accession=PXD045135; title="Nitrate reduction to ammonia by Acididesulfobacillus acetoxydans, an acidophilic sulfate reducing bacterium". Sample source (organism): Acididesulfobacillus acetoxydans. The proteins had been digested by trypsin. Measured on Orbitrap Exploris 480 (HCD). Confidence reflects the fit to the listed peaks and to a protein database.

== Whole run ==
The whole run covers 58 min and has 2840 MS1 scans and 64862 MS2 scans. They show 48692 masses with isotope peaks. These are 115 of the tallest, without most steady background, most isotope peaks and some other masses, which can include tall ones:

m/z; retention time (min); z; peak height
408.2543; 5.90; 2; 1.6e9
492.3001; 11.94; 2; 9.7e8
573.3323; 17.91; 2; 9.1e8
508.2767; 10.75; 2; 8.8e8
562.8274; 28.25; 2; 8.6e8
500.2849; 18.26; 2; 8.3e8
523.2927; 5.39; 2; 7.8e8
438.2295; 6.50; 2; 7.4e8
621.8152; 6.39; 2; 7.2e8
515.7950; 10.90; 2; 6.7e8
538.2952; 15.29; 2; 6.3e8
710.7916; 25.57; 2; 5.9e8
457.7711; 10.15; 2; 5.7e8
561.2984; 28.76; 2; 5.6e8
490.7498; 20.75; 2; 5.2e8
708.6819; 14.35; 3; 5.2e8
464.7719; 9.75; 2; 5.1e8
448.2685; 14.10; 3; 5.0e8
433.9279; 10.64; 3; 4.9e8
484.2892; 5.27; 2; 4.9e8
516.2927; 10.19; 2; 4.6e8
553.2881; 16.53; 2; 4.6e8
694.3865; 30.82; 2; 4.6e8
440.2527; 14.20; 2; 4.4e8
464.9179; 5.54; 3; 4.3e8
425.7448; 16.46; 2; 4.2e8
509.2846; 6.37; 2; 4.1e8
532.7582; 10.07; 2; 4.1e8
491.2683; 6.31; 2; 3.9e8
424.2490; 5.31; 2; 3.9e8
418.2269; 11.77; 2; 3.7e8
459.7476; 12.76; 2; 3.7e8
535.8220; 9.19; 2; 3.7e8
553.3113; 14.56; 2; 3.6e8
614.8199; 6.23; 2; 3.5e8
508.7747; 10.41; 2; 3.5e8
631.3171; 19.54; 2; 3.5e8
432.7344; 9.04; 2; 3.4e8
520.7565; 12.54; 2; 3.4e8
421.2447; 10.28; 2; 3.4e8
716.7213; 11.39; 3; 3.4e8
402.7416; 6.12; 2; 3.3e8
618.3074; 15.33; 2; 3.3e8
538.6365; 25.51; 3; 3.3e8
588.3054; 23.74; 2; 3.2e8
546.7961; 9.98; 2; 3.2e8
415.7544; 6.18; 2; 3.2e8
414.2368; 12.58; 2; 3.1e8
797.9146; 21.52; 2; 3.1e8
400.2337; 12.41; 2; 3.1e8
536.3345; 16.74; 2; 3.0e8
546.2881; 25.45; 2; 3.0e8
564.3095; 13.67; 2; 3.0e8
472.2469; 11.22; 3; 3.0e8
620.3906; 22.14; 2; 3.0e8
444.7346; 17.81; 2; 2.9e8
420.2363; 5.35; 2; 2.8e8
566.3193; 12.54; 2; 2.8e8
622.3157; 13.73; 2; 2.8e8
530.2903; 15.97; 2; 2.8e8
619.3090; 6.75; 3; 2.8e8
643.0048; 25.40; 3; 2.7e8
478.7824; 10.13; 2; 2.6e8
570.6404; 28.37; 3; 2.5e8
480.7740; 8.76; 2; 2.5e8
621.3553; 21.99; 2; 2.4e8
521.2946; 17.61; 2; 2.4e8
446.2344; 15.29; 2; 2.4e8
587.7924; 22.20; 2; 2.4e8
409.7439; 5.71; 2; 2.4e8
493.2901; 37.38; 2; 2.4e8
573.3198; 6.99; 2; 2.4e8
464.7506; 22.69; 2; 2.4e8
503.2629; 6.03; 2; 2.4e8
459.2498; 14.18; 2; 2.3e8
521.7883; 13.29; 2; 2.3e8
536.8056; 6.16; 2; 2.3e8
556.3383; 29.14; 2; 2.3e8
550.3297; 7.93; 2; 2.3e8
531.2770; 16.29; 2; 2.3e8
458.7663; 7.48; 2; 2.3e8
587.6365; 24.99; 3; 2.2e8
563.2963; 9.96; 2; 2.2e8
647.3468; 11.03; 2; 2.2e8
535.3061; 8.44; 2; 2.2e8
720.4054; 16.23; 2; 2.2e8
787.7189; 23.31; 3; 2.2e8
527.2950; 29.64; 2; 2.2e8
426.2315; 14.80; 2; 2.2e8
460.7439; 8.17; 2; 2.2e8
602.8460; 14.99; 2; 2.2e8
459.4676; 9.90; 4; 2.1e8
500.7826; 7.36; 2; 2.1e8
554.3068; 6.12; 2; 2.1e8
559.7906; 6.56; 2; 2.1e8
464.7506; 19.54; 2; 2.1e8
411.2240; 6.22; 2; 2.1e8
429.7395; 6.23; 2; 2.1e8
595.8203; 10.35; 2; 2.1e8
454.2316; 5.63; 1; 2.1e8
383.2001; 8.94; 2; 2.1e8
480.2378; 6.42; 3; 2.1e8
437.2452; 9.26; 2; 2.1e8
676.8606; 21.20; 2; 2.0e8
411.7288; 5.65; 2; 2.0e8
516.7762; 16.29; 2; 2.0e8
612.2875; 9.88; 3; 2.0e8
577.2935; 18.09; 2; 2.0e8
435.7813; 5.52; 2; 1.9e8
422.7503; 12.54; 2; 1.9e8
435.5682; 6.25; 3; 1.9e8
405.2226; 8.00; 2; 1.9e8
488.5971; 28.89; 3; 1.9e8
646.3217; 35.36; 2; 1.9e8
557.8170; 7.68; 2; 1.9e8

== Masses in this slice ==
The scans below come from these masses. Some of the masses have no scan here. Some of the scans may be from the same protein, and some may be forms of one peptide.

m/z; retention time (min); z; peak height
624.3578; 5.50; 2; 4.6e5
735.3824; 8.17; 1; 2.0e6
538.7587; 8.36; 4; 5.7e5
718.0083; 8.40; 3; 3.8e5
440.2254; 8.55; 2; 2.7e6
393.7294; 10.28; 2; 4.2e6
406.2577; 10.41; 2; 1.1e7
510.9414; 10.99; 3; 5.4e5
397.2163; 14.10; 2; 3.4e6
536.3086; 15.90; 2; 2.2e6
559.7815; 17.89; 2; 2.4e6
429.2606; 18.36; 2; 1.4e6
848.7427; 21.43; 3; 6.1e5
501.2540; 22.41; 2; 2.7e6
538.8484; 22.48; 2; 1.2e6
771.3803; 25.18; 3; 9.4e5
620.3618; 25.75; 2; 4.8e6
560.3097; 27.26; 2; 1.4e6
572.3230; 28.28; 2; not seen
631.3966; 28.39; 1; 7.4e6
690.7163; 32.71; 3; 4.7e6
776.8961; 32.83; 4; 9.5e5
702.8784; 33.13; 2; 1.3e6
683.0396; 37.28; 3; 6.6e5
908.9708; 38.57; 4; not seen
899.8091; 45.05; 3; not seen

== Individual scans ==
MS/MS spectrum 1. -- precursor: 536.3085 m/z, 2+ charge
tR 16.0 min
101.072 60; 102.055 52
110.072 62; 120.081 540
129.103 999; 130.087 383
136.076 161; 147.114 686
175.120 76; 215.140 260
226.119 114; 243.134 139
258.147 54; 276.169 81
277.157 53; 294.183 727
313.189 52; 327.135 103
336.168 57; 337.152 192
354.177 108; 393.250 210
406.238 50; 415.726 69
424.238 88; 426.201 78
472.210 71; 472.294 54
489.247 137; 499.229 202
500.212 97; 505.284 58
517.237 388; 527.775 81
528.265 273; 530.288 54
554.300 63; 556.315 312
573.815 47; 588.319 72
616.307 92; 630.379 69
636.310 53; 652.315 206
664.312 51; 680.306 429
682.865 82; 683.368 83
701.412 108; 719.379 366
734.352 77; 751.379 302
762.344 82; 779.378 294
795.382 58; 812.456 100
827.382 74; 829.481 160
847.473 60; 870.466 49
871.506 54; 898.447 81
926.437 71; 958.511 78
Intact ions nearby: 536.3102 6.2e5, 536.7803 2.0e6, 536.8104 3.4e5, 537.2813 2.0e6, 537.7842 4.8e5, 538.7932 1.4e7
Fragment assignments: {"y1 +K": 147.114, "y5": 630.379, "y6 +A": 701.412, "y7 +Q": 829.481, "y8 +E": 958.511, "b2 +LE": 243.134, "b6": 683.368, "y1-H2O": 129.103, "y1-NH3": 130.087, "y2-H2O": 258.147, "y7-NH3": 812.456, "y7-H2O 2+": 406.238, "a2": 215.140, "imm. Q": 101.072, "imm. E": 102.055}
Putative IDs: {"LEQAIQLEK": "99%"}

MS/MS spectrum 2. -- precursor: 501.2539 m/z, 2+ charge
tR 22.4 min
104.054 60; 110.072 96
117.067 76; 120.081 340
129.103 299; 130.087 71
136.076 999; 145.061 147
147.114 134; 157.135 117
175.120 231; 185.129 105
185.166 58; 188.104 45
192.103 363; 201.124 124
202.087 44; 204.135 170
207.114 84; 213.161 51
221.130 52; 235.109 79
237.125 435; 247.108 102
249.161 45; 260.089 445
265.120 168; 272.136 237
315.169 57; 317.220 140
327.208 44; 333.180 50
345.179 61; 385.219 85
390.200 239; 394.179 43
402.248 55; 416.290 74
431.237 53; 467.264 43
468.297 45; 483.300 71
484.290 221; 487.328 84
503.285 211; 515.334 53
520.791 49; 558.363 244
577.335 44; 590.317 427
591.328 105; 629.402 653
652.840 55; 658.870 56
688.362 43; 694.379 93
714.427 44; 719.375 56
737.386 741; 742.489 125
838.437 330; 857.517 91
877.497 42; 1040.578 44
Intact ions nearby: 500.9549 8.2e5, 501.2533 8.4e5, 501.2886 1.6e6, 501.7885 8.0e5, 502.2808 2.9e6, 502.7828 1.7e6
Fragment assignments: {"y1 +K": 147.114, "y2 +G": 204.135, "y3 +E": 333.180, "y4 +G": 390.200, "y5 +L": 503.285, "y6 +S": 590.317, "y7 +F": 737.386, "y8 +T": 838.437, "b2 +YT": 265.120, "y1-H2O": 129.103, "y1-NH3": 130.087, "y3-H2O": 315.169, "y7-H2O": 719.375, "b2-H2O": 247.108, "b3-H2O": 394.179, "a2": 237.125, "internal SL": 201.124, "internal FS-CO": 207.114, "internal FS": 235.109, "imm. F": 120.081, "imm. Y": 136.076}
Putative IDs: {"YTFSLGEGK": "99%"}
Probably co-isolated: SGDIAAAVGLK/2 at m/z 501.29, with b2 145.061, b3 260.089, y3 317.220, y4 416.290, y5 487.328, y6 558.363, y7 629.402, y8 742.489, y9 857.517

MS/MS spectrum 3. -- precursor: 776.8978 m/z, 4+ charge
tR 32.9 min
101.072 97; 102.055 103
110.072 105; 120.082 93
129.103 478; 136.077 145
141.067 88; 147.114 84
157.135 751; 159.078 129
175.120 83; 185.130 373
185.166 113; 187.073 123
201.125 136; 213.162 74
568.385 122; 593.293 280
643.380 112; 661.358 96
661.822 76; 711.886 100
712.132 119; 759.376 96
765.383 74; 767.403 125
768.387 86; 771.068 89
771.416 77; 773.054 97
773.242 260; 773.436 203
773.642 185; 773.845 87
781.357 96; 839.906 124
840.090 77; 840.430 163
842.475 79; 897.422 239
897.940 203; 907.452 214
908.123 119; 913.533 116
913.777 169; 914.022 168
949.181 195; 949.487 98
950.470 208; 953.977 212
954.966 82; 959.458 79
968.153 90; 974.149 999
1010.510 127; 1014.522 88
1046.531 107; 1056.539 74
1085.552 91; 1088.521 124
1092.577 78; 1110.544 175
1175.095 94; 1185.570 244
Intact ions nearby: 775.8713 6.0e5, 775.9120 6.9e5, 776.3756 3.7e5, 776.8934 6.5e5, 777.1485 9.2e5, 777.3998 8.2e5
Fragment assignments: {"y1 +R": 175.120, "y10": 1088.521, "y11 +P": 1185.570, "y11 2+": 593.293, "y12 2+ +H": 661.822, "y15 2+ +LQD": 839.906, "y16 2+ +D": 897.422, "y17 2+ +L": 953.977, "y18 2+ +L": 1010.510, "y20 2+ +EA": 1110.544, "y23 3+ +GLK": 840.090, "y25 3+ +SD": 907.452, "y26 3+ +E": 950.470, "y27 3+ +A": 974.149, "b2 +AL": 185.130, "b10": 1014.522, "b11 +A": 1085.552, "a2": 157.135, "imm. Q": 101.072, "imm. E": 102.055, "imm. H": 110.072, "y23 3+ M+1": 840.430}
Putative IDs: {"ALAESDGLKEALLDLQDHPPGDEETLATR": "99%"}

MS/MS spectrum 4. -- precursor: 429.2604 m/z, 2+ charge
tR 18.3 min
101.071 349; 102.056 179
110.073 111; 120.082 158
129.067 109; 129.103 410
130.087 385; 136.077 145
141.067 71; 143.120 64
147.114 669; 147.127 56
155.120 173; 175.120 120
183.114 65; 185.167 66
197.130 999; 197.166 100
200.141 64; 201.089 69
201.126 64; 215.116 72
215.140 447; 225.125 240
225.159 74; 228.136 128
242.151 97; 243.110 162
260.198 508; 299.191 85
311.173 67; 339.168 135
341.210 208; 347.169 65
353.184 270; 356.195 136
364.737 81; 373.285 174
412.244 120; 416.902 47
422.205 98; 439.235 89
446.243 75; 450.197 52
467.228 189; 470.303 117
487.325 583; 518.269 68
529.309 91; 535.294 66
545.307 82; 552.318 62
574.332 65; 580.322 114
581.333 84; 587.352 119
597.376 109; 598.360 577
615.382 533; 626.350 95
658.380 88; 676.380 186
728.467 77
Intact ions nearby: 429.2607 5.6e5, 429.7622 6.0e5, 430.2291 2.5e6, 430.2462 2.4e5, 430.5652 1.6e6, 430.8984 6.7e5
Fragment assignments: {"y1 +K": 147.114, "y2 +L": 260.198, "y3 +I": 373.285, "y4 +N": 487.325, "y5 +Q": 615.382, "y6 +L": 728.467, "y6 2+": 364.737, "y1-H2O": 129.103, "y1-NH3": 130.087, "y4-NH3": 470.303, "y5-NH3": 598.360, "b2-H2O": 225.125, "b3-H2O": 353.184, "b4-H2O": 467.228, "a1": 102.056, "a2": 215.140, "internal NI-CO": 200.141, "internal QN-CO": 215.116, "internal NI": 228.136, "internal LQ": 242.151, "internal QN": 243.110, "internal LQN": 356.195, "imm. Q": 101.071}
Putative IDs: {"ELQNILK": "98%"}

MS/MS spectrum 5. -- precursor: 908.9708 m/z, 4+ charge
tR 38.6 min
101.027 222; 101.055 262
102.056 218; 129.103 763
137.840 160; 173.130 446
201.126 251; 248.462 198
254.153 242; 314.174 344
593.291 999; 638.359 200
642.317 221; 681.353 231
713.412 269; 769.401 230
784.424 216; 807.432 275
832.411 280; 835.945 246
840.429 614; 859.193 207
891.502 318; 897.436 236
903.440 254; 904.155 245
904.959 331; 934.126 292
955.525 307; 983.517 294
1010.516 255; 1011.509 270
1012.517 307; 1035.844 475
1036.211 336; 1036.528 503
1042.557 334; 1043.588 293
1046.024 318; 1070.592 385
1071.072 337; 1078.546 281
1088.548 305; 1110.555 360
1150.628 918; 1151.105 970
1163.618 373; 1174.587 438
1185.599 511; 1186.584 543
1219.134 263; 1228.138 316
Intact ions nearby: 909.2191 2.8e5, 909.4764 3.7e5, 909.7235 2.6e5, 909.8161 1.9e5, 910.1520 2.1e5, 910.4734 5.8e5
Relative to scan 3, the neutral mass is about 528.29 Da heavier. Shared peaks include scan 3's y11 2+, y16 2+, y18 2+ and y20 2+. Moved by the same mass: that scan's b2 to 713.412 (b7 here).
Fragment assignments: {"y10": 1088.548, "y11 +P": 1185.599, "y11 2+": 593.291, "y16 2+": 897.436, "y18 2+ +LL": 1010.516, "y19 2+ +A": 1046.024, "y20 2+ +E": 1110.555, "y21 2+ +K": 1174.587, "b2 +SL": 201.126, "b7": 713.412, "b16 2+": 807.432, "b3-H2O": 254.153, "b10-NH3": 983.517, "a2": 173.130, "internal LAE": 314.174, "imm. E": 102.056}
Putative IDs: {"SLAEKALAESDGLKEALLDLQDHPPGDEETLATR": "60%"}

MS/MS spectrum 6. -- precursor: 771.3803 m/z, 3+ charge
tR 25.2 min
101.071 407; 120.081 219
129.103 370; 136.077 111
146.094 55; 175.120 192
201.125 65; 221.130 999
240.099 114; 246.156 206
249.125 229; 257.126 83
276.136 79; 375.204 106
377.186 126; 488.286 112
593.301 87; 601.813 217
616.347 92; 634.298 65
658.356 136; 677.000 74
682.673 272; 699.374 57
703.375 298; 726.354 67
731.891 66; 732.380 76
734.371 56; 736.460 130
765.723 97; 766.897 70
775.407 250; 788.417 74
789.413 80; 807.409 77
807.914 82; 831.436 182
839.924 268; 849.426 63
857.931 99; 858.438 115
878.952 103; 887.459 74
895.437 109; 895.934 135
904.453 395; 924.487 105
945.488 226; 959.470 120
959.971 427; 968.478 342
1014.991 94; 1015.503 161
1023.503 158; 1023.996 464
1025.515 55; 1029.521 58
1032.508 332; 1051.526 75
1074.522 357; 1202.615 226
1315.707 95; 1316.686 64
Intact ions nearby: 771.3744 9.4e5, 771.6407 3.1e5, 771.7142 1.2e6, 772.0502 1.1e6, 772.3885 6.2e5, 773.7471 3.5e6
Fragment assignments: {"y1 +R": 175.120, "y2 +A": 246.156, "y3 +E": 375.204, "y4 +I": 488.286, "y5 +Q": 616.347, "y6 +S": 703.375, "y7 +Q": 831.436, "y8 +N": 945.488, "y9 +E": 1074.522, "y10 +K": 1202.615, "y10 2+": 601.813, "y11 +L": 1315.707, "y11 2+": 658.356, "y12 2+ +F": 731.891, "y13 2+ +S": 775.407, "y14 2+ +E": 839.924, "y15 2+ +E": 904.453, "y16 2+ +Q": 968.478, "y17 2+ +Q": 1032.508, "b2 +TF": 249.125, "b3 +Q": 377.186, "y10-NH3 2+": 593.301, "y13-NH3 2+": 766.897, "y15-H2O 2+": 895.437, "y15-NH3 2+": 895.934, "y16-H2O 2+": 959.470, "y16-NH3 2+": 959.971, "y17-H2O 2+": 1023.503, "y17-NH3 2+": 1023.996, "a2": 221.130, "internal QQ": 257.126, "internal FQ": 276.136, "imm. Q": 101.071, "imm. F": 120.081}
Putative IDs: {"TFQQEESFLKENQSQIEAR": "99%"}

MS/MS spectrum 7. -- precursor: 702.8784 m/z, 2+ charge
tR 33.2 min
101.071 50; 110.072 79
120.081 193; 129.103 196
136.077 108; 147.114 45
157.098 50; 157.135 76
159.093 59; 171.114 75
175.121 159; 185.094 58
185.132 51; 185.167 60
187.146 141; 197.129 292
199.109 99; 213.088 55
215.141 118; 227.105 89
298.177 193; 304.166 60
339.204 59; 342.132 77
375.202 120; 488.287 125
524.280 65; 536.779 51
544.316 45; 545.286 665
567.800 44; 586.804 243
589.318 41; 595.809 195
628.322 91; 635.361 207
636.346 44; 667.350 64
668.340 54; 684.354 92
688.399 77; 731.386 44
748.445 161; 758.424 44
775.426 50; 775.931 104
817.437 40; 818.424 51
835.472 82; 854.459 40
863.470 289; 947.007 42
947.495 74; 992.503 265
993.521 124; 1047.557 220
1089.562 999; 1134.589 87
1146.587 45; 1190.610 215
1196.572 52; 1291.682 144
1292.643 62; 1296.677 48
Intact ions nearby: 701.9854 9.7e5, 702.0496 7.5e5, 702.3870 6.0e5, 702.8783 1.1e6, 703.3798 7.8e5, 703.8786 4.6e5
Fragment assignments: {"y1 +R": 175.121, "y2 +E": 304.166, "y3 +A": 375.202, "y4 +L": 488.287, "y5 +F": 635.361, "y6 +L": 748.445, "y7 +D": 863.470, "y8 +E": 992.503, "y9 +P": 1089.562, "y9 2+": 545.286, "y10 +T": 1190.610, "y10 2+": 595.809, "y11 +T": 1291.682, "b2 +IT": 215.141, "y9-NH3 2+": 536.779, "y10-H2O 2+": 586.804, "b2-H2O": 197.129, "b3-H2O": 298.177, "b5-H2O": 524.280, "a2": 187.146, "internal LA-CO": 157.135, "internal TP-CO": 171.114, "internal LA": 185.132, "internal TP": 199.109, "internal PE": 227.105, "internal PED": 342.132, "imm. F": 120.081}
Putative IDs: {"ITTPEDLFLAER": "99%"}

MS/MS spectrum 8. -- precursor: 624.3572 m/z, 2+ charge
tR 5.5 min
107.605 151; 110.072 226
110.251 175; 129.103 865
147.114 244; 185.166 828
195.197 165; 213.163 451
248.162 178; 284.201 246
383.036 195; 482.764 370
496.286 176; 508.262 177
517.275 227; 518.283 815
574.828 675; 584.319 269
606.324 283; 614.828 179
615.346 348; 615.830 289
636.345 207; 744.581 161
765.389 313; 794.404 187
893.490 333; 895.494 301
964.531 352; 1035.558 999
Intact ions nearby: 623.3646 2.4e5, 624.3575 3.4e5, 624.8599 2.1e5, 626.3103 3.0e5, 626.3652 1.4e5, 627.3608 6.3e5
Fragment assignments: {"y1 +K": 147.114, "y2 +T": 248.162, "y5 +KEM": 636.345, "y6 +E": 765.389, "y7 +K": 893.490, "y8 +A": 964.531, "y8 2+": 482.764, "y9 +A": 1035.558, "y9 2+": 518.283, "y10 2+ +L": 574.828, "b2 +VL": 213.163, "b3 +A": 284.201, "y1-H2O": 129.103, "a2": 185.166, "precursor-H2O 2+": 615.346}
Putative IDs: {"VLAAKEKEMTK": "99%"}

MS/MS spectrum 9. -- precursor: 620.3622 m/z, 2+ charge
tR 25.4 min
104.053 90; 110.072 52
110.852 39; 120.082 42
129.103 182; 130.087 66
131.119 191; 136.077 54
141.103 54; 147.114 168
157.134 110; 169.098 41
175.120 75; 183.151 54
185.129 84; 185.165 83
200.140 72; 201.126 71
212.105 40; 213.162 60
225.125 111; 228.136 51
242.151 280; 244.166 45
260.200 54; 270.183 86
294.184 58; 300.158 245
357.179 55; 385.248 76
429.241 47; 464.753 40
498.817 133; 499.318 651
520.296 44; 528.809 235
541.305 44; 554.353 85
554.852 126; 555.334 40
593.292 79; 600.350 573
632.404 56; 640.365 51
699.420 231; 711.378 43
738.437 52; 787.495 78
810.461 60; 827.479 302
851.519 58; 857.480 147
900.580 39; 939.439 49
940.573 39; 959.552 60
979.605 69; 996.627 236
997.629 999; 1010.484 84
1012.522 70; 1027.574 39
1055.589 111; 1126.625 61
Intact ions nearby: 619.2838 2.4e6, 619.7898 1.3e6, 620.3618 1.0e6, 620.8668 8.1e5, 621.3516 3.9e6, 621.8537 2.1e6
Fragment assignments: {"y1 +R": 175.120, "y5": 600.350, "y6 +V": 699.420, "y7 +Q": 827.479, "y8 +I": 940.573, "y9 +D": 1055.589, "y10 +A": 1126.625, "b2 +LA": 185.129, "b3 +D": 300.158, "b5 +IQ": 541.305, "b6 +V": 640.365, "y7-NH3": 810.461, "a2": 157.134, "internal DIQ": 357.179}
Putative IDs: {"LADIQVPSLQR": "99%"}

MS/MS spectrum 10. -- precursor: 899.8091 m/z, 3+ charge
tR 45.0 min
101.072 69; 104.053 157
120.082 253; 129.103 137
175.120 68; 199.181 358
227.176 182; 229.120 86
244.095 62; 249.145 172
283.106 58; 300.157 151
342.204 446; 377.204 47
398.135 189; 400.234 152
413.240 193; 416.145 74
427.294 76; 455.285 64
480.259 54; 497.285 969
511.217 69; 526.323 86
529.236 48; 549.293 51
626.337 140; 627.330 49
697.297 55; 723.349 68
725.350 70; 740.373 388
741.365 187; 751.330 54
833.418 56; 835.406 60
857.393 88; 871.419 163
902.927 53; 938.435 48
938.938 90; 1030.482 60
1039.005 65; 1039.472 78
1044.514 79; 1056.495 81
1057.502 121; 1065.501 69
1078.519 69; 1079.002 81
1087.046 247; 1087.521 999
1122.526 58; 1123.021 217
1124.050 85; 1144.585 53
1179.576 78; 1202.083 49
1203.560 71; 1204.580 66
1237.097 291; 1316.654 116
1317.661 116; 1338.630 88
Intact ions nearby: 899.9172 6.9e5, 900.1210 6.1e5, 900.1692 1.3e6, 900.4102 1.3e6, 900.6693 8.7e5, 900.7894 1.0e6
Fragment assignments: {"y1 +R": 175.120, "y4 +GKH": 497.285, "b2 +EN": 244.095, "b7": 741.365, "b17 2+": 1044.514, "y4-NH3": 480.259, "b7-H2O": 723.349, "imm. Q": 101.072, "imm. M": 104.053, "imm. F": 120.082}
Putative IDs: {"ENAQLNAMLDWFKEQLRLGKHR": "25%", "ILLGQDLPSLTEDILRGDSSENRR": "15%"}
Different peptides fit this precursor.
Probably co-isolated: EGNDLWNEMKESGVIDKMSMVFGQMNEPPGAR/4 at m/z 899.92, with y4 400.234, b4 416.145, y7 740.373, y8 871.419, y10 1056.495, y11 1203.560

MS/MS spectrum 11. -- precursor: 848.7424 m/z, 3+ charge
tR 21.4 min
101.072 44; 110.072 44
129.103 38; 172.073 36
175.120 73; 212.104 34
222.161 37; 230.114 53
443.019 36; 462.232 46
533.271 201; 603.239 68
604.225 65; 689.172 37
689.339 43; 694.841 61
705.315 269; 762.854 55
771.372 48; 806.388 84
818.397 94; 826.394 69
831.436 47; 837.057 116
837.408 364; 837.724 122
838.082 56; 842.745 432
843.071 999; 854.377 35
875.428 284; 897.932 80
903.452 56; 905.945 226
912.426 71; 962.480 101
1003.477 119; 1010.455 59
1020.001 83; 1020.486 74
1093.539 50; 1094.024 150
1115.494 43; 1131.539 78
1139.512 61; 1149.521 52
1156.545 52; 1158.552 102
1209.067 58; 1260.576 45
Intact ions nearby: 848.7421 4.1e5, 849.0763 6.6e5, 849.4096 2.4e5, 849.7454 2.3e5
Fragment assignments: {"y1 +R": 175.120, "y4 +SAE": 462.232, "y5 +A": 533.271, "y7 +GD": 705.315, "y8 +L": 818.397, "y9 +G": 875.428, "y10 +Q": 1003.477, "y11 +Q": 1131.539, "y12 +E": 1260.576, "y13 2+ +K": 694.841, "y16 2+ +GVE": 837.408, "y17 2+ +H": 905.945, "y18 2+ +L": 962.480, "y19 2+ +D": 1020.001, "y20 2+ +F": 1093.539, "b2 +QT": 230.114, "b10": 1156.545, "b13 2+ +KEQ": 771.372, "y21-NH3 2+": 1149.521, "b2-H2O": 212.104, "b5-H2O": 603.239, "b5-NH3": 604.225, "b7-NH3": 854.377, "b9-NH3": 1010.455, "b10-NH3": 1139.512, "b13-NH3 2+": 762.854, "b14-H2O 2+": 826.394, "a1": 101.072, "precursor-H2O 3+": 842.745, "precursor-NH3 3+": 843.071, "imm. H": 110.072}
Putative IDs: {"QTEFDLHGVEKEQQGLGDASAER": "99%"}

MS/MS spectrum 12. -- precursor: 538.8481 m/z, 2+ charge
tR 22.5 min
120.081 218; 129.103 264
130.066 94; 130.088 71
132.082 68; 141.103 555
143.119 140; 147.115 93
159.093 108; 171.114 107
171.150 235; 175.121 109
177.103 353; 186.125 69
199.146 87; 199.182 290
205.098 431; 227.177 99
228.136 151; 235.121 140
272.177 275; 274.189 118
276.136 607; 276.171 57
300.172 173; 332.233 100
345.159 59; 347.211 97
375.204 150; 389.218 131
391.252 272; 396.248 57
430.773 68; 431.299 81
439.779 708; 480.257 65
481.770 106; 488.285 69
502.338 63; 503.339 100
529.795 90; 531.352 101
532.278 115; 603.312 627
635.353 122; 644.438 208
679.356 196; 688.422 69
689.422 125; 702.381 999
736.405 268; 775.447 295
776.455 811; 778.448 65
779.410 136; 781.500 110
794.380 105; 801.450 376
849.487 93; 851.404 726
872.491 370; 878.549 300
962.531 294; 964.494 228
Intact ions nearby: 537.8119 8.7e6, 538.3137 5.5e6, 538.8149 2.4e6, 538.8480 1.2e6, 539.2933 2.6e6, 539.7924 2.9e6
Fragment assignments: {"y1 +K": 147.115, "y5": 531.352, "y6 +L": 644.438, "y7 +H": 781.500, "y7 2+": 391.252, "y8 +P": 878.549, "y8 2+": 439.779, "b2 +VV": 199.146, "y1-H2O": 129.103, "y1-NH3": 130.088, "y8-H2O 2+": 430.773, "a2": 171.150}
Putative IDs: {"VVPHLTLGLK": "99%"}
Probably co-isolated: GFAVVAEEVR/2 at m/z 538.79, with y1 175.121, b2 205.098, y2 274.189, b3 276.136, b4 375.204, y4 532.278, y5 603.312, y6 702.381, y7 801.450, y8 872.491

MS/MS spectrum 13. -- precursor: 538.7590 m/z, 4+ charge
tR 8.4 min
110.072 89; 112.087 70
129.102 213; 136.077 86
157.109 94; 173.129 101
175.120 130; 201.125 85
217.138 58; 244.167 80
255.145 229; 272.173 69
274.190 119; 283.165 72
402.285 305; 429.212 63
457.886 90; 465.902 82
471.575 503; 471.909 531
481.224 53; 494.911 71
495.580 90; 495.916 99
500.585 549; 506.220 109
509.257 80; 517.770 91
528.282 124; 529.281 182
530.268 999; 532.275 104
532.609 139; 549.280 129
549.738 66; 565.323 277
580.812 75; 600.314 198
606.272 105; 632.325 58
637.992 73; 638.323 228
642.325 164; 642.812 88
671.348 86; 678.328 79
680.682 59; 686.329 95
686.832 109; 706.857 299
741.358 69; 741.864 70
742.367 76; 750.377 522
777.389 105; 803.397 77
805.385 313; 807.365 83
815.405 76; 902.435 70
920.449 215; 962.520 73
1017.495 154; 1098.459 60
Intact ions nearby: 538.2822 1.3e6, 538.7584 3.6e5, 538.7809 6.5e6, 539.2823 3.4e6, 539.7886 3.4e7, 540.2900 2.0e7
Fragment assignments: {"y1 +R": 175.120, "y5": 565.323, "y5 2+": 283.165, "b6": 600.314, "b7 +A": 671.348, "b9 +SG": 815.405, "y1-H2O": 157.109, "b8-NH3": 741.358, "imm. H": 110.072, "imm. R-NH3": 112.087}
Putative IDs: {"RAETAAASGAAAGEEEDPGVHR": "90%"}
Probably co-isolated: RLEENYPR/2 at m/z 538.78, with y2 272.173, b4 528.282, y4 549.280, b5 642.325, y5 678.328, b6 805.385, y6 807.365, b7 902.435, y7 920.449

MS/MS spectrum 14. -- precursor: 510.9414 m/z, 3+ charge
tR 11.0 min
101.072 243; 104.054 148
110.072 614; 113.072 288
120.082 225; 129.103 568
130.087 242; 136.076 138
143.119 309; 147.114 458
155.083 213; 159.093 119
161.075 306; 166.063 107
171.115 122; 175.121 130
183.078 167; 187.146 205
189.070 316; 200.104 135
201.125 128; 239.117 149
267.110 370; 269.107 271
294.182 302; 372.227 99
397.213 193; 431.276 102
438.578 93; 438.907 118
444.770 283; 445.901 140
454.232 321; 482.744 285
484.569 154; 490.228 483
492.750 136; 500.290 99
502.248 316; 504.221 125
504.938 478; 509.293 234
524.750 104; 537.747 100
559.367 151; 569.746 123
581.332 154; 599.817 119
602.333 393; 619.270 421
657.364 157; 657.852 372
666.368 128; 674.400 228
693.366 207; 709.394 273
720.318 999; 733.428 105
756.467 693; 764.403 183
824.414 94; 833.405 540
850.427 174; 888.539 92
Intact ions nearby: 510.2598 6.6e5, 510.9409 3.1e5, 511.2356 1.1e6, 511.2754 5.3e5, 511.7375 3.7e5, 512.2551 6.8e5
Fragment assignments: {"y1 +K": 147.114, "y3 +QR": 431.276, "y4 +K": 559.367, "y5 +D": 674.400, "y7 +TL": 888.539, "y7 2+": 444.770, "y8 2+ +E": 509.293, "y9 2+ +W": 602.333, "y10 2+ +Q": 666.368, "b2 +QA": 200.104, "y1-H2O": 129.103, "y1-NH3": 130.087, "y5-NH3": 657.364, "y8-H2O 2+": 500.290, "y10-NH3 2+": 657.852, "y11-NH3 2+": 693.366, "b2-NH3": 183.078, "a1": 101.072, "precursor-H2O 3+": 504.938, "imm. W": 159.093}
Putative IDs: {"QAQWETLDKQRK": "99%"}
Probably co-isolated: GMLTEGEER/2 at m/z 511.24, with y1 175.121, b2 189.070, y4 490.228, y5 619.270, y6 720.318, y7 833.405

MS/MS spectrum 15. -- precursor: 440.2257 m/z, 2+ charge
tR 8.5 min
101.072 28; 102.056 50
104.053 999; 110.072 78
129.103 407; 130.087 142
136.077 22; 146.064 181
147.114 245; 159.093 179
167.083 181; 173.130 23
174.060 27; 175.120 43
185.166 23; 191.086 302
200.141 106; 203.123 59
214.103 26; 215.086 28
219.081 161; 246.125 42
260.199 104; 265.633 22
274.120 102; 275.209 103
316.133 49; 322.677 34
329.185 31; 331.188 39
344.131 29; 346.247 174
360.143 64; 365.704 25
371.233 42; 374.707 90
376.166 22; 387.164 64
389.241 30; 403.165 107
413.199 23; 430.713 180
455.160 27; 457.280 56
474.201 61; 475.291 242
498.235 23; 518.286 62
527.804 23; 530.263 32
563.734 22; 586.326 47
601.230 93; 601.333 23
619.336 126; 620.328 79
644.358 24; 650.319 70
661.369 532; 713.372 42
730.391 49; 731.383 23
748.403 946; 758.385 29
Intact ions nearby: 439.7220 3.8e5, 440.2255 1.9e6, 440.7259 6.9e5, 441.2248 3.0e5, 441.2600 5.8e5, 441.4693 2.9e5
Fragment assignments: {"y1 +K": 147.114, "y2 +K": 275.209, "y3 +A": 346.247, "y4 +E": 475.291, "y5 +W": 661.369, "y5 2+": 331.188, "y6 +S": 748.403, "y6 2+": 374.707, "b2 +MS": 219.081, "y1-H2O": 129.103, "y1-NH3": 130.087, "y4-H2O": 457.280, "y5-NH3 2+": 322.677, "y6-H2O": 730.391, "y6-NH3": 731.383, "y6-H2O 2+": 365.704, "a2": 191.086, "internal AK": 200.141, "internal SW-CO": 246.125, "internal SW": 274.120, "internal WE": 316.133, "internal EAK": 329.185, "internal SWE": 403.165, "internal SWEA": 474.201, "imm. E": 102.056, "imm. M": 104.053, "imm. W": 159.093}
Putative IDs: {"MSWEAKK": "99%"}

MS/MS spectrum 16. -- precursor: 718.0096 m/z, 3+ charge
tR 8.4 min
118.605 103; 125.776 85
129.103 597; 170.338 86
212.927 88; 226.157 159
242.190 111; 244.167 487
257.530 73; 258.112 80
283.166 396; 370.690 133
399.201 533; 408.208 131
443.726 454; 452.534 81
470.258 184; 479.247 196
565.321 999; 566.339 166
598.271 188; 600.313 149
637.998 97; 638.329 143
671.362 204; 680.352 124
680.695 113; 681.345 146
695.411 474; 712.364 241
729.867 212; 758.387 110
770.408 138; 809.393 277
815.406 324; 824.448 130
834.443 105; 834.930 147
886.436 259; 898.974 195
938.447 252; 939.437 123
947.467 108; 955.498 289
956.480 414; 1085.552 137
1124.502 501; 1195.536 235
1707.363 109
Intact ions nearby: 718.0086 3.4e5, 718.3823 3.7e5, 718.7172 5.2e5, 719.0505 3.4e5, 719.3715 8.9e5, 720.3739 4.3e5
The same neutral mass as scan 13, at another charge and at about the same time. The peaks in common include that scan's b6, b7, b9, y5 and y5 2+.
Fragment assignments: {"y5": 565.321, "y5 2+": 283.166, "y6 +D": 680.352, "y7 +E": 809.393, "y8 +E": 938.447, "y10 +GE": 1124.502, "y11 +A": 1195.536, "y11 2+": 598.271, "b6": 600.313, "b7 +A": 671.362, "b8 +S": 758.387, "b9 +G": 815.406, "b9 2+": 408.208, "b10 +A": 886.436, "b10 2+": 443.726, "b11 2+ +A": 479.247, "b13 +AG": 1085.552, "b8-H2O 2+": 370.690, "b9-H2O 2+": 399.201, "internal AGE": 258.112}
Putative IDs: {"RAETAAASGAAAGEEEDPGVHR": "99%"}

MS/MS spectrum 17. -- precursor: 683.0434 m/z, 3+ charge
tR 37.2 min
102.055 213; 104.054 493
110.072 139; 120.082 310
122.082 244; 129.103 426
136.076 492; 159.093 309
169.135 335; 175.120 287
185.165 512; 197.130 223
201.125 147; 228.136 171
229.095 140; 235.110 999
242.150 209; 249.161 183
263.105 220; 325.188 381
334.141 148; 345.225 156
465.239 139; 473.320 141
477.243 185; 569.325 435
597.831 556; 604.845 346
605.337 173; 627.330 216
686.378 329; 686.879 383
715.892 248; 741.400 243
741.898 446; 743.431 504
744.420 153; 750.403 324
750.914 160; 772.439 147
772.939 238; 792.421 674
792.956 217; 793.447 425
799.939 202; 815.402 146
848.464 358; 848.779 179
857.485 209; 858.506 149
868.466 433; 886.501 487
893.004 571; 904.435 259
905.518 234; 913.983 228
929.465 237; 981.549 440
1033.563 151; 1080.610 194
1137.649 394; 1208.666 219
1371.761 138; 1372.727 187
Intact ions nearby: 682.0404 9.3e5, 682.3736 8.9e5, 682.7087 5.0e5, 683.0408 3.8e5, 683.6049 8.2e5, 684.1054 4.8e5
Fragment assignments: {"y13 2+": 743.431, "y14 2+ +V": 792.956, "y15 2+ +E": 857.485, "y16 2+ +A": 893.004, "b2 +DF": 263.105, "b3 +A": 334.141, "y1-H2O": 129.103, "y12-NH3": 1371.761, "y12-NH3 2+": 686.378, "a2": 235.110, "imm. E": 102.055, "imm. F": 120.082, "imm. W": 159.093, "y12-NH3 2+ M+1": 686.879}
Putative IDs: {"DFAEVPLRGEATLLTWTK": "60%"}
Probably co-isolated: VIDFGGWEMPVQYAGVIEEHKAVR/4 at m/z 683.35, with y1 175.120, y3 345.225, y4 473.320, y7 868.466, y8 981.549, y10 1137.649

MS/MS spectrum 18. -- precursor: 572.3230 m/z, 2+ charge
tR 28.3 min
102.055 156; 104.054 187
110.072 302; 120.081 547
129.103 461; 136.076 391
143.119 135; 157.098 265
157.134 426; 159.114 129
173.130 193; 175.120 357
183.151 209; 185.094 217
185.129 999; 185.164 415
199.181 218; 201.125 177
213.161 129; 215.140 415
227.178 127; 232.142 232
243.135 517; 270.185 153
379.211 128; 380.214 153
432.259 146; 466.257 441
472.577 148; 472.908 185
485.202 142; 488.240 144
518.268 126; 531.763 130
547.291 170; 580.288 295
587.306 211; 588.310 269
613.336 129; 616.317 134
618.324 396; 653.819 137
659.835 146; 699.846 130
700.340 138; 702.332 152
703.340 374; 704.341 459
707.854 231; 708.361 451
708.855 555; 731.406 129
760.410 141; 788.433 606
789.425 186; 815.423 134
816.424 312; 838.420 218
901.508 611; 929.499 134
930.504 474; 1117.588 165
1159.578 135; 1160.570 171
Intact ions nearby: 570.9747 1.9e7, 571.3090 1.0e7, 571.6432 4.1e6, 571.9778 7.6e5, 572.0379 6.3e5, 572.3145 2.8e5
Fragment assignments: {"y1 +R": 175.120, "y2 +G": 232.142, "y4 +SL": 432.259, "y5 +D": 547.291, "y6 +A": 618.324, "y7 +L": 731.406, "y8 +G": 788.433, "y9 +L": 901.508, "b2 +LE": 243.135, "a2": 215.140, "imm. E": 102.055}
Putative IDs: {"LELGLADSLGR": "99%"}

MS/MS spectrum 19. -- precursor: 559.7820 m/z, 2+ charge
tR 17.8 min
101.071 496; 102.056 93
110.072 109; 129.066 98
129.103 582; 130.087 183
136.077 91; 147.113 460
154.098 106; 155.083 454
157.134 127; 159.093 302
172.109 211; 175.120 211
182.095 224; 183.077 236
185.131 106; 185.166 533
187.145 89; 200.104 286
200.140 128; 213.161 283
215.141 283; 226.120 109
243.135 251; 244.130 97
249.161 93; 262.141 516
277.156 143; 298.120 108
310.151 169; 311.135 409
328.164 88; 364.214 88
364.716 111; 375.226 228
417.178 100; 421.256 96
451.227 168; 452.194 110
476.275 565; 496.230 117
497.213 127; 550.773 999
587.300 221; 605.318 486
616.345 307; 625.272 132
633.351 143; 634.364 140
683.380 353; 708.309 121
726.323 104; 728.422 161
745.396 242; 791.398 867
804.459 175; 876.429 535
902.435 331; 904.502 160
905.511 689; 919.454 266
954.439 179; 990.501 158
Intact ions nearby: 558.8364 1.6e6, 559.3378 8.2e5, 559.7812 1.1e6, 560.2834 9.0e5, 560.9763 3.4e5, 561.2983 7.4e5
Compared with scan 14, the neutral mass is about 412.25 Da lighter. Recurring here: that scan's b2 and y1. Shifted by that mass: that scan's y5 to 262.141 (y2 here), y7 to 476.275 (y4 here).
Fragment assignments: {"y1 +K": 147.113, "y2 +D": 262.141, "y3 +L": 375.226, "y4 +T": 476.275, "y5 +E": 605.318, "y6 +W": 791.398, "y7 +Q": 919.454, "y8 +A": 990.501, "b2 +QA": 200.104, "b3 +Q": 328.164, "y1-H2O": 129.103, "y1-NH3": 130.087, "y2-H2O": 244.130, "y5-H2O": 587.300, "y7-NH3": 902.435, "y7-H2O 2+": 451.227, "b2-H2O": 182.095, "b2-NH3": 183.077, "b3-H2O": 310.151, "b3-NH3": 311.135, "b4-H2O": 496.230, "b4-NH3": 497.213, "b5-H2O": 625.272, "b6-H2O": 726.323, "b8-H2O": 954.439, "a1": 101.071, "a2": 172.109, "precursor-H2O 2+": 550.773, "internal TL-CO": 187.145, "internal TL": 215.141, "internal WET": 417.178, "imm. E": 102.056, "imm. W": 159.093}
Putative IDs: {"QAQWETLDK": "99%"}

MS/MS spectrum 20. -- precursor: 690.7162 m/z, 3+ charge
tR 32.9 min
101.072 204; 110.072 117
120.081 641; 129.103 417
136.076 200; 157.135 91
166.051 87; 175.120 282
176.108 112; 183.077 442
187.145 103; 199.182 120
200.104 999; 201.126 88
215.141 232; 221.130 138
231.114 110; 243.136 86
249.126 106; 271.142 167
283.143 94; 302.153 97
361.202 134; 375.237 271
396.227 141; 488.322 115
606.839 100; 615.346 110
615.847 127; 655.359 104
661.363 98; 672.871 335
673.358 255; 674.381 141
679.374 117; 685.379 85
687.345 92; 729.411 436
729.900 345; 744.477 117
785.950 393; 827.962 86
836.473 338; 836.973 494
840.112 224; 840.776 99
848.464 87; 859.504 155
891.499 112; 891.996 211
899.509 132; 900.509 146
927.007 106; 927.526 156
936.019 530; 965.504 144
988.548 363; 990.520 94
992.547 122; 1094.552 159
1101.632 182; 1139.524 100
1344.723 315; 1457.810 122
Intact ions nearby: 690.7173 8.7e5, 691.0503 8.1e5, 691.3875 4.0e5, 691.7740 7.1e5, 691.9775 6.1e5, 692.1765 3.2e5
Fragment assignments: {"y1 +R": 175.120, "y3 +SL": 375.237, "y4 +I": 488.322, "y6 +QK": 744.477, "y7 +D": 859.504, "y8 +E": 988.548, "y9 +L": 1101.632, "y10 2+ +Q": 615.346, "y11 +D": 1344.723, "y11 2+": 672.871, "y12 +L": 1457.810, "y12 2+": 729.411, "y13 2+ +L": 785.950, "y14 2+ +T": 836.473, "y15 2+ +Q": 900.509, "y16 2+ +A": 936.019, "b2 +AQ": 200.104, "b3 +A": 271.142, "b15 2+": 848.464, "y10-NH3 2+": 606.839, "y14-NH3 2+": 827.962, "y15-H2O 2+": 891.499, "y15-NH3 2+": 891.996, "y16-H2O 2+": 927.007, "b2-NH3": 183.077, "internal TL-CO": 187.145, "internal IS": 201.126, "internal TL": 215.141, "internal LE": 243.136, "imm. Q": 101.072, "y10 2+ M+1": 615.847, "y14 2+ M+1": 836.973}
Putative IDs: {"AQAQTLLDQLEDQKISLR": "99%"}

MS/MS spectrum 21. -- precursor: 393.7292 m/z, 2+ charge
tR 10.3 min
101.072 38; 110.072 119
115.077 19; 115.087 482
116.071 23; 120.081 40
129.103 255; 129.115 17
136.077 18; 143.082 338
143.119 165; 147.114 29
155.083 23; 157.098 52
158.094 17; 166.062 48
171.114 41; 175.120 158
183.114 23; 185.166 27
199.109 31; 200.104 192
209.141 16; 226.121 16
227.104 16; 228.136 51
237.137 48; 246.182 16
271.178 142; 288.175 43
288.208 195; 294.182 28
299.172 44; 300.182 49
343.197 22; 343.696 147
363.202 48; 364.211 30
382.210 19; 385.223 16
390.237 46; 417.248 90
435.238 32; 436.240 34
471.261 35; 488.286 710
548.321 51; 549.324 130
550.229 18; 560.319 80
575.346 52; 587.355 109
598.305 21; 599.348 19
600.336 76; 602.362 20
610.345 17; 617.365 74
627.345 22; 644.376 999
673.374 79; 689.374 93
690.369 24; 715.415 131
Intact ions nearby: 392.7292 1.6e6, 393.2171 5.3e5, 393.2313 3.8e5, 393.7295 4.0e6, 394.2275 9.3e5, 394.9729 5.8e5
Fragment assignments: {"y1 +R": 175.120, "y2 +L": 288.208, "y3 +E": 417.248, "y4 +A": 488.286, "y5 +V": 587.355, "y5 2+": 294.182, "y6 +G": 644.376, "y7 +A": 715.415, "b2 +AA": 143.082, "b3 +G": 200.104, "b4 +V": 299.172, "y1-NH3": 158.094, "y2-NH3": 271.178, "y4-NH3": 471.261, "y6-NH3": 627.345, "a2": 115.087, "internal GV-CO": 129.103, "internal VA-CO": 143.119, "internal GV": 157.098, "internal VA": 171.114, "internal AGV": 228.136, "imm. R": 129.115}
Putative IDs: {"AAGVAELR": "99%"}

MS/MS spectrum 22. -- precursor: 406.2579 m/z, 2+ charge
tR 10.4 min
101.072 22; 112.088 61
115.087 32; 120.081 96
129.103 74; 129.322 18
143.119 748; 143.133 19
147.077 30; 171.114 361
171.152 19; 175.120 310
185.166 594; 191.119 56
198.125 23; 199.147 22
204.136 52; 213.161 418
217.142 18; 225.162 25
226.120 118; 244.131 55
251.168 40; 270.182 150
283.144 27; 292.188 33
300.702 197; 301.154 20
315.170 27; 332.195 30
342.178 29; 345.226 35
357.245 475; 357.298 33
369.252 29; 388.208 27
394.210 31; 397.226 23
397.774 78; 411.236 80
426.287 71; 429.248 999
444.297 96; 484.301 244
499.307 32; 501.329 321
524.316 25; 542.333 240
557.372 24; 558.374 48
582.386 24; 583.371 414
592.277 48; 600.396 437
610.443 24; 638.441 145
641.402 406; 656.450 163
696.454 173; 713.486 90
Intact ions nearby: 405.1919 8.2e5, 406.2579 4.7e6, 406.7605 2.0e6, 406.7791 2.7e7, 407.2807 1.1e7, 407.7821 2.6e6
Fragment assignments: {"y2 +GK": 204.136, "y3 +Q": 332.195, "y4 +P": 429.248, "y5 +L": 542.333, "y6 +V": 641.402, "b2 +AV": 171.114, "b3 +V": 270.182, "y1-H2O": 129.103, "y3-NH3": 315.170, "y4-H2O": 411.236, "a2": 143.119, "internal PQG": 283.144, "imm. Q": 101.072}
Putative IDs: {"AVVLPQGK": "99%"}

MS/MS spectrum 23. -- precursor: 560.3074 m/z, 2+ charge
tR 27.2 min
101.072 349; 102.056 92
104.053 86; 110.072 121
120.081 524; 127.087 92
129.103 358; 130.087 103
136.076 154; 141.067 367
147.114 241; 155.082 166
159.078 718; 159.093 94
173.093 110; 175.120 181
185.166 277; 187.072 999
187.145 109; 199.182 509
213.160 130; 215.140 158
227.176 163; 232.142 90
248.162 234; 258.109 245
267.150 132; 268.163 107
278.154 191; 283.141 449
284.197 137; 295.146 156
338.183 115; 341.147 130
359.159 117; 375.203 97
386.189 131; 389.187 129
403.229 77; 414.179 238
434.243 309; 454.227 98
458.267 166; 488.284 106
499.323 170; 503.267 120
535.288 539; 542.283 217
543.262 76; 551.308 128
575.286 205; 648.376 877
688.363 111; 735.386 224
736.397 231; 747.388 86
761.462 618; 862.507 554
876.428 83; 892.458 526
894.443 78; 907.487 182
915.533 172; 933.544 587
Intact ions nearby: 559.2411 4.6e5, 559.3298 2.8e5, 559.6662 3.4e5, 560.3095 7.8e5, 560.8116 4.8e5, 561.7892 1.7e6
Fragment assignments: {"y1 +K": 147.114, "y2 +T": 248.162, "y3 +W": 434.243, "y4 +T": 535.288, "y5 +L": 648.376, "y6 +L": 761.462, "y7 +T": 862.507, "y8 +A": 933.544, "b2 +GE": 187.072, "b3 +A": 258.109, "b4 +T": 359.159, "y1-H2O": 129.103, "y1-NH3": 130.087, "y8-H2O": 915.533, "y8-H2O 2+": 458.267, "b4-H2O": 341.147, "b5-H2O": 454.227, "a2": 159.078, "precursor-H2O 2+": 551.308, "internal AT-H2O": 155.082, "internal AT": 173.093, "internal TL-CO": 187.145, "internal LL-CO": 199.182, "internal TL": 215.140, "internal LL": 227.176, "internal TWT": 389.187, "imm. E": 102.056, "imm. W": 159.093}
Putative IDs: {"GEATLLTWTK": "99%"}

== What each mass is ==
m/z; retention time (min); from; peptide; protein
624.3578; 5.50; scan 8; VLAAKEKEMTK; Nuclease SbcCD subunit C (A0A8S0VVR2)
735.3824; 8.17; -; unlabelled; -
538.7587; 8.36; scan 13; RAETAAASGAAAGEEEDPGVHR; ispDF
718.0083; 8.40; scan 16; RAETAAASGAAAGEEEDPGVHR; ispDF
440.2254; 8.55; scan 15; MSWEAKK; Nuclease SbcCD subunit C (A0A8S0VVR2)
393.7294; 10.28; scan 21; AAGVAELR; Nuclease SbcCD subunit C (A0A8S0VVR2)
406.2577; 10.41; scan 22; AVVLPQGK; Nuclease SbcCD subunit C (A0A8S0VVR2)
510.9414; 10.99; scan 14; QAQWETLDKQRK; Nuclease SbcCD subunit C (A0A8S0VVR2)
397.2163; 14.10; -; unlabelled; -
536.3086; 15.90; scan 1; LEQAIQLEK; Nuclease SbcCD subunit C (A0A8S0VVR2)
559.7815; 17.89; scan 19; QAQWETLDK; Nuclease SbcCD subunit C (A0A8S0VVR2)
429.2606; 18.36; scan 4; ELQNILK; Nuclease SbcCD subunit C (A0A8S0VVR2)
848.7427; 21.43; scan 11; QTEFDLHGVEKEQQGLGDASAER; Nuclease SbcCD subunit C (A0A8S0VVR2)
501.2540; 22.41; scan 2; YTFSLGEGK; Nuclease SbcCD subunit C (A0A8S0VVR2)
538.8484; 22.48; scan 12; VVPHLTLGLK; Aldolase-type TIM barrel (A0A8S0X6X4)
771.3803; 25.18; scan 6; TFQQEESFLKENQSQIEAR; Nuclease SbcCD subunit C (A0A8S0VVR2)
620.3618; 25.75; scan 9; LADIQVPSLQR; Nuclease SbcCD subunit C (A0A8S0VVR2)
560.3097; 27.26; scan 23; GEATLLTWTK; DUF35 OB-fold domain (A0A8S0VWJ8)
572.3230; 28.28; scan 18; LELGLADSLGR; Nuclease SbcCD subunit C (A0A8S0VVR2)
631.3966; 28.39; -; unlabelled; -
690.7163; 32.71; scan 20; AQAQTLLDQLEDQKISLR; Nuclease SbcCD subunit C (A0A8S0VVR2)
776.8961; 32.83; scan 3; ALAESDGLKEALLDLQDHPPGDEETLATR; Nuclease SbcCD subunit C (A0A8S0VVR2)
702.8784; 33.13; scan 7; ITTPEDLFLAER; ispDF
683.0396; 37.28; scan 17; DFAEVPLRGEATLLTWTK (uncertain); DUF35 OB-fold domain (A0A8S0VWJ8), if the peptide is right
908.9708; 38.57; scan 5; SLAEKALAESDGLKEALLDLQDHPPGDEETLATR (uncertain); Nuclease SbcCD subunit C (A0A8S0VVR2), if the peptide is right
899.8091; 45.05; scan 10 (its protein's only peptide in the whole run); ENAQLNAMLDWFKEQLRLGKHR (only a guess); Transposase (A0A8S0XW37), if the peptide is right (rests on one peptide)

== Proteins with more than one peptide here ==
- Scans 1, 2, 3, 4, 6, 8, 9, 11, 14, 15, 18, 19, 20, 21 and 22: 15 peptides of Nuclease SbcCD subunit C (DEACI_0396, A0A8S0VVR2). These scans cover residues 78-86, 122-132, 148-155, 194-216, 354-362, 404-410, 413-423, 474-502, 530-540, 647-664, 667-674, 955-973, 1019-1030 and 1041-1047 of its 1204 residues. Scan 5 may belong here too.
- Scans 7, 13 and 16: 2 peptides of Bifunctional enzyme IspD/IspF (ispDF, A0A8S0W1W6). These scans cover residues 212-223 and 229-250 of its 477 residues.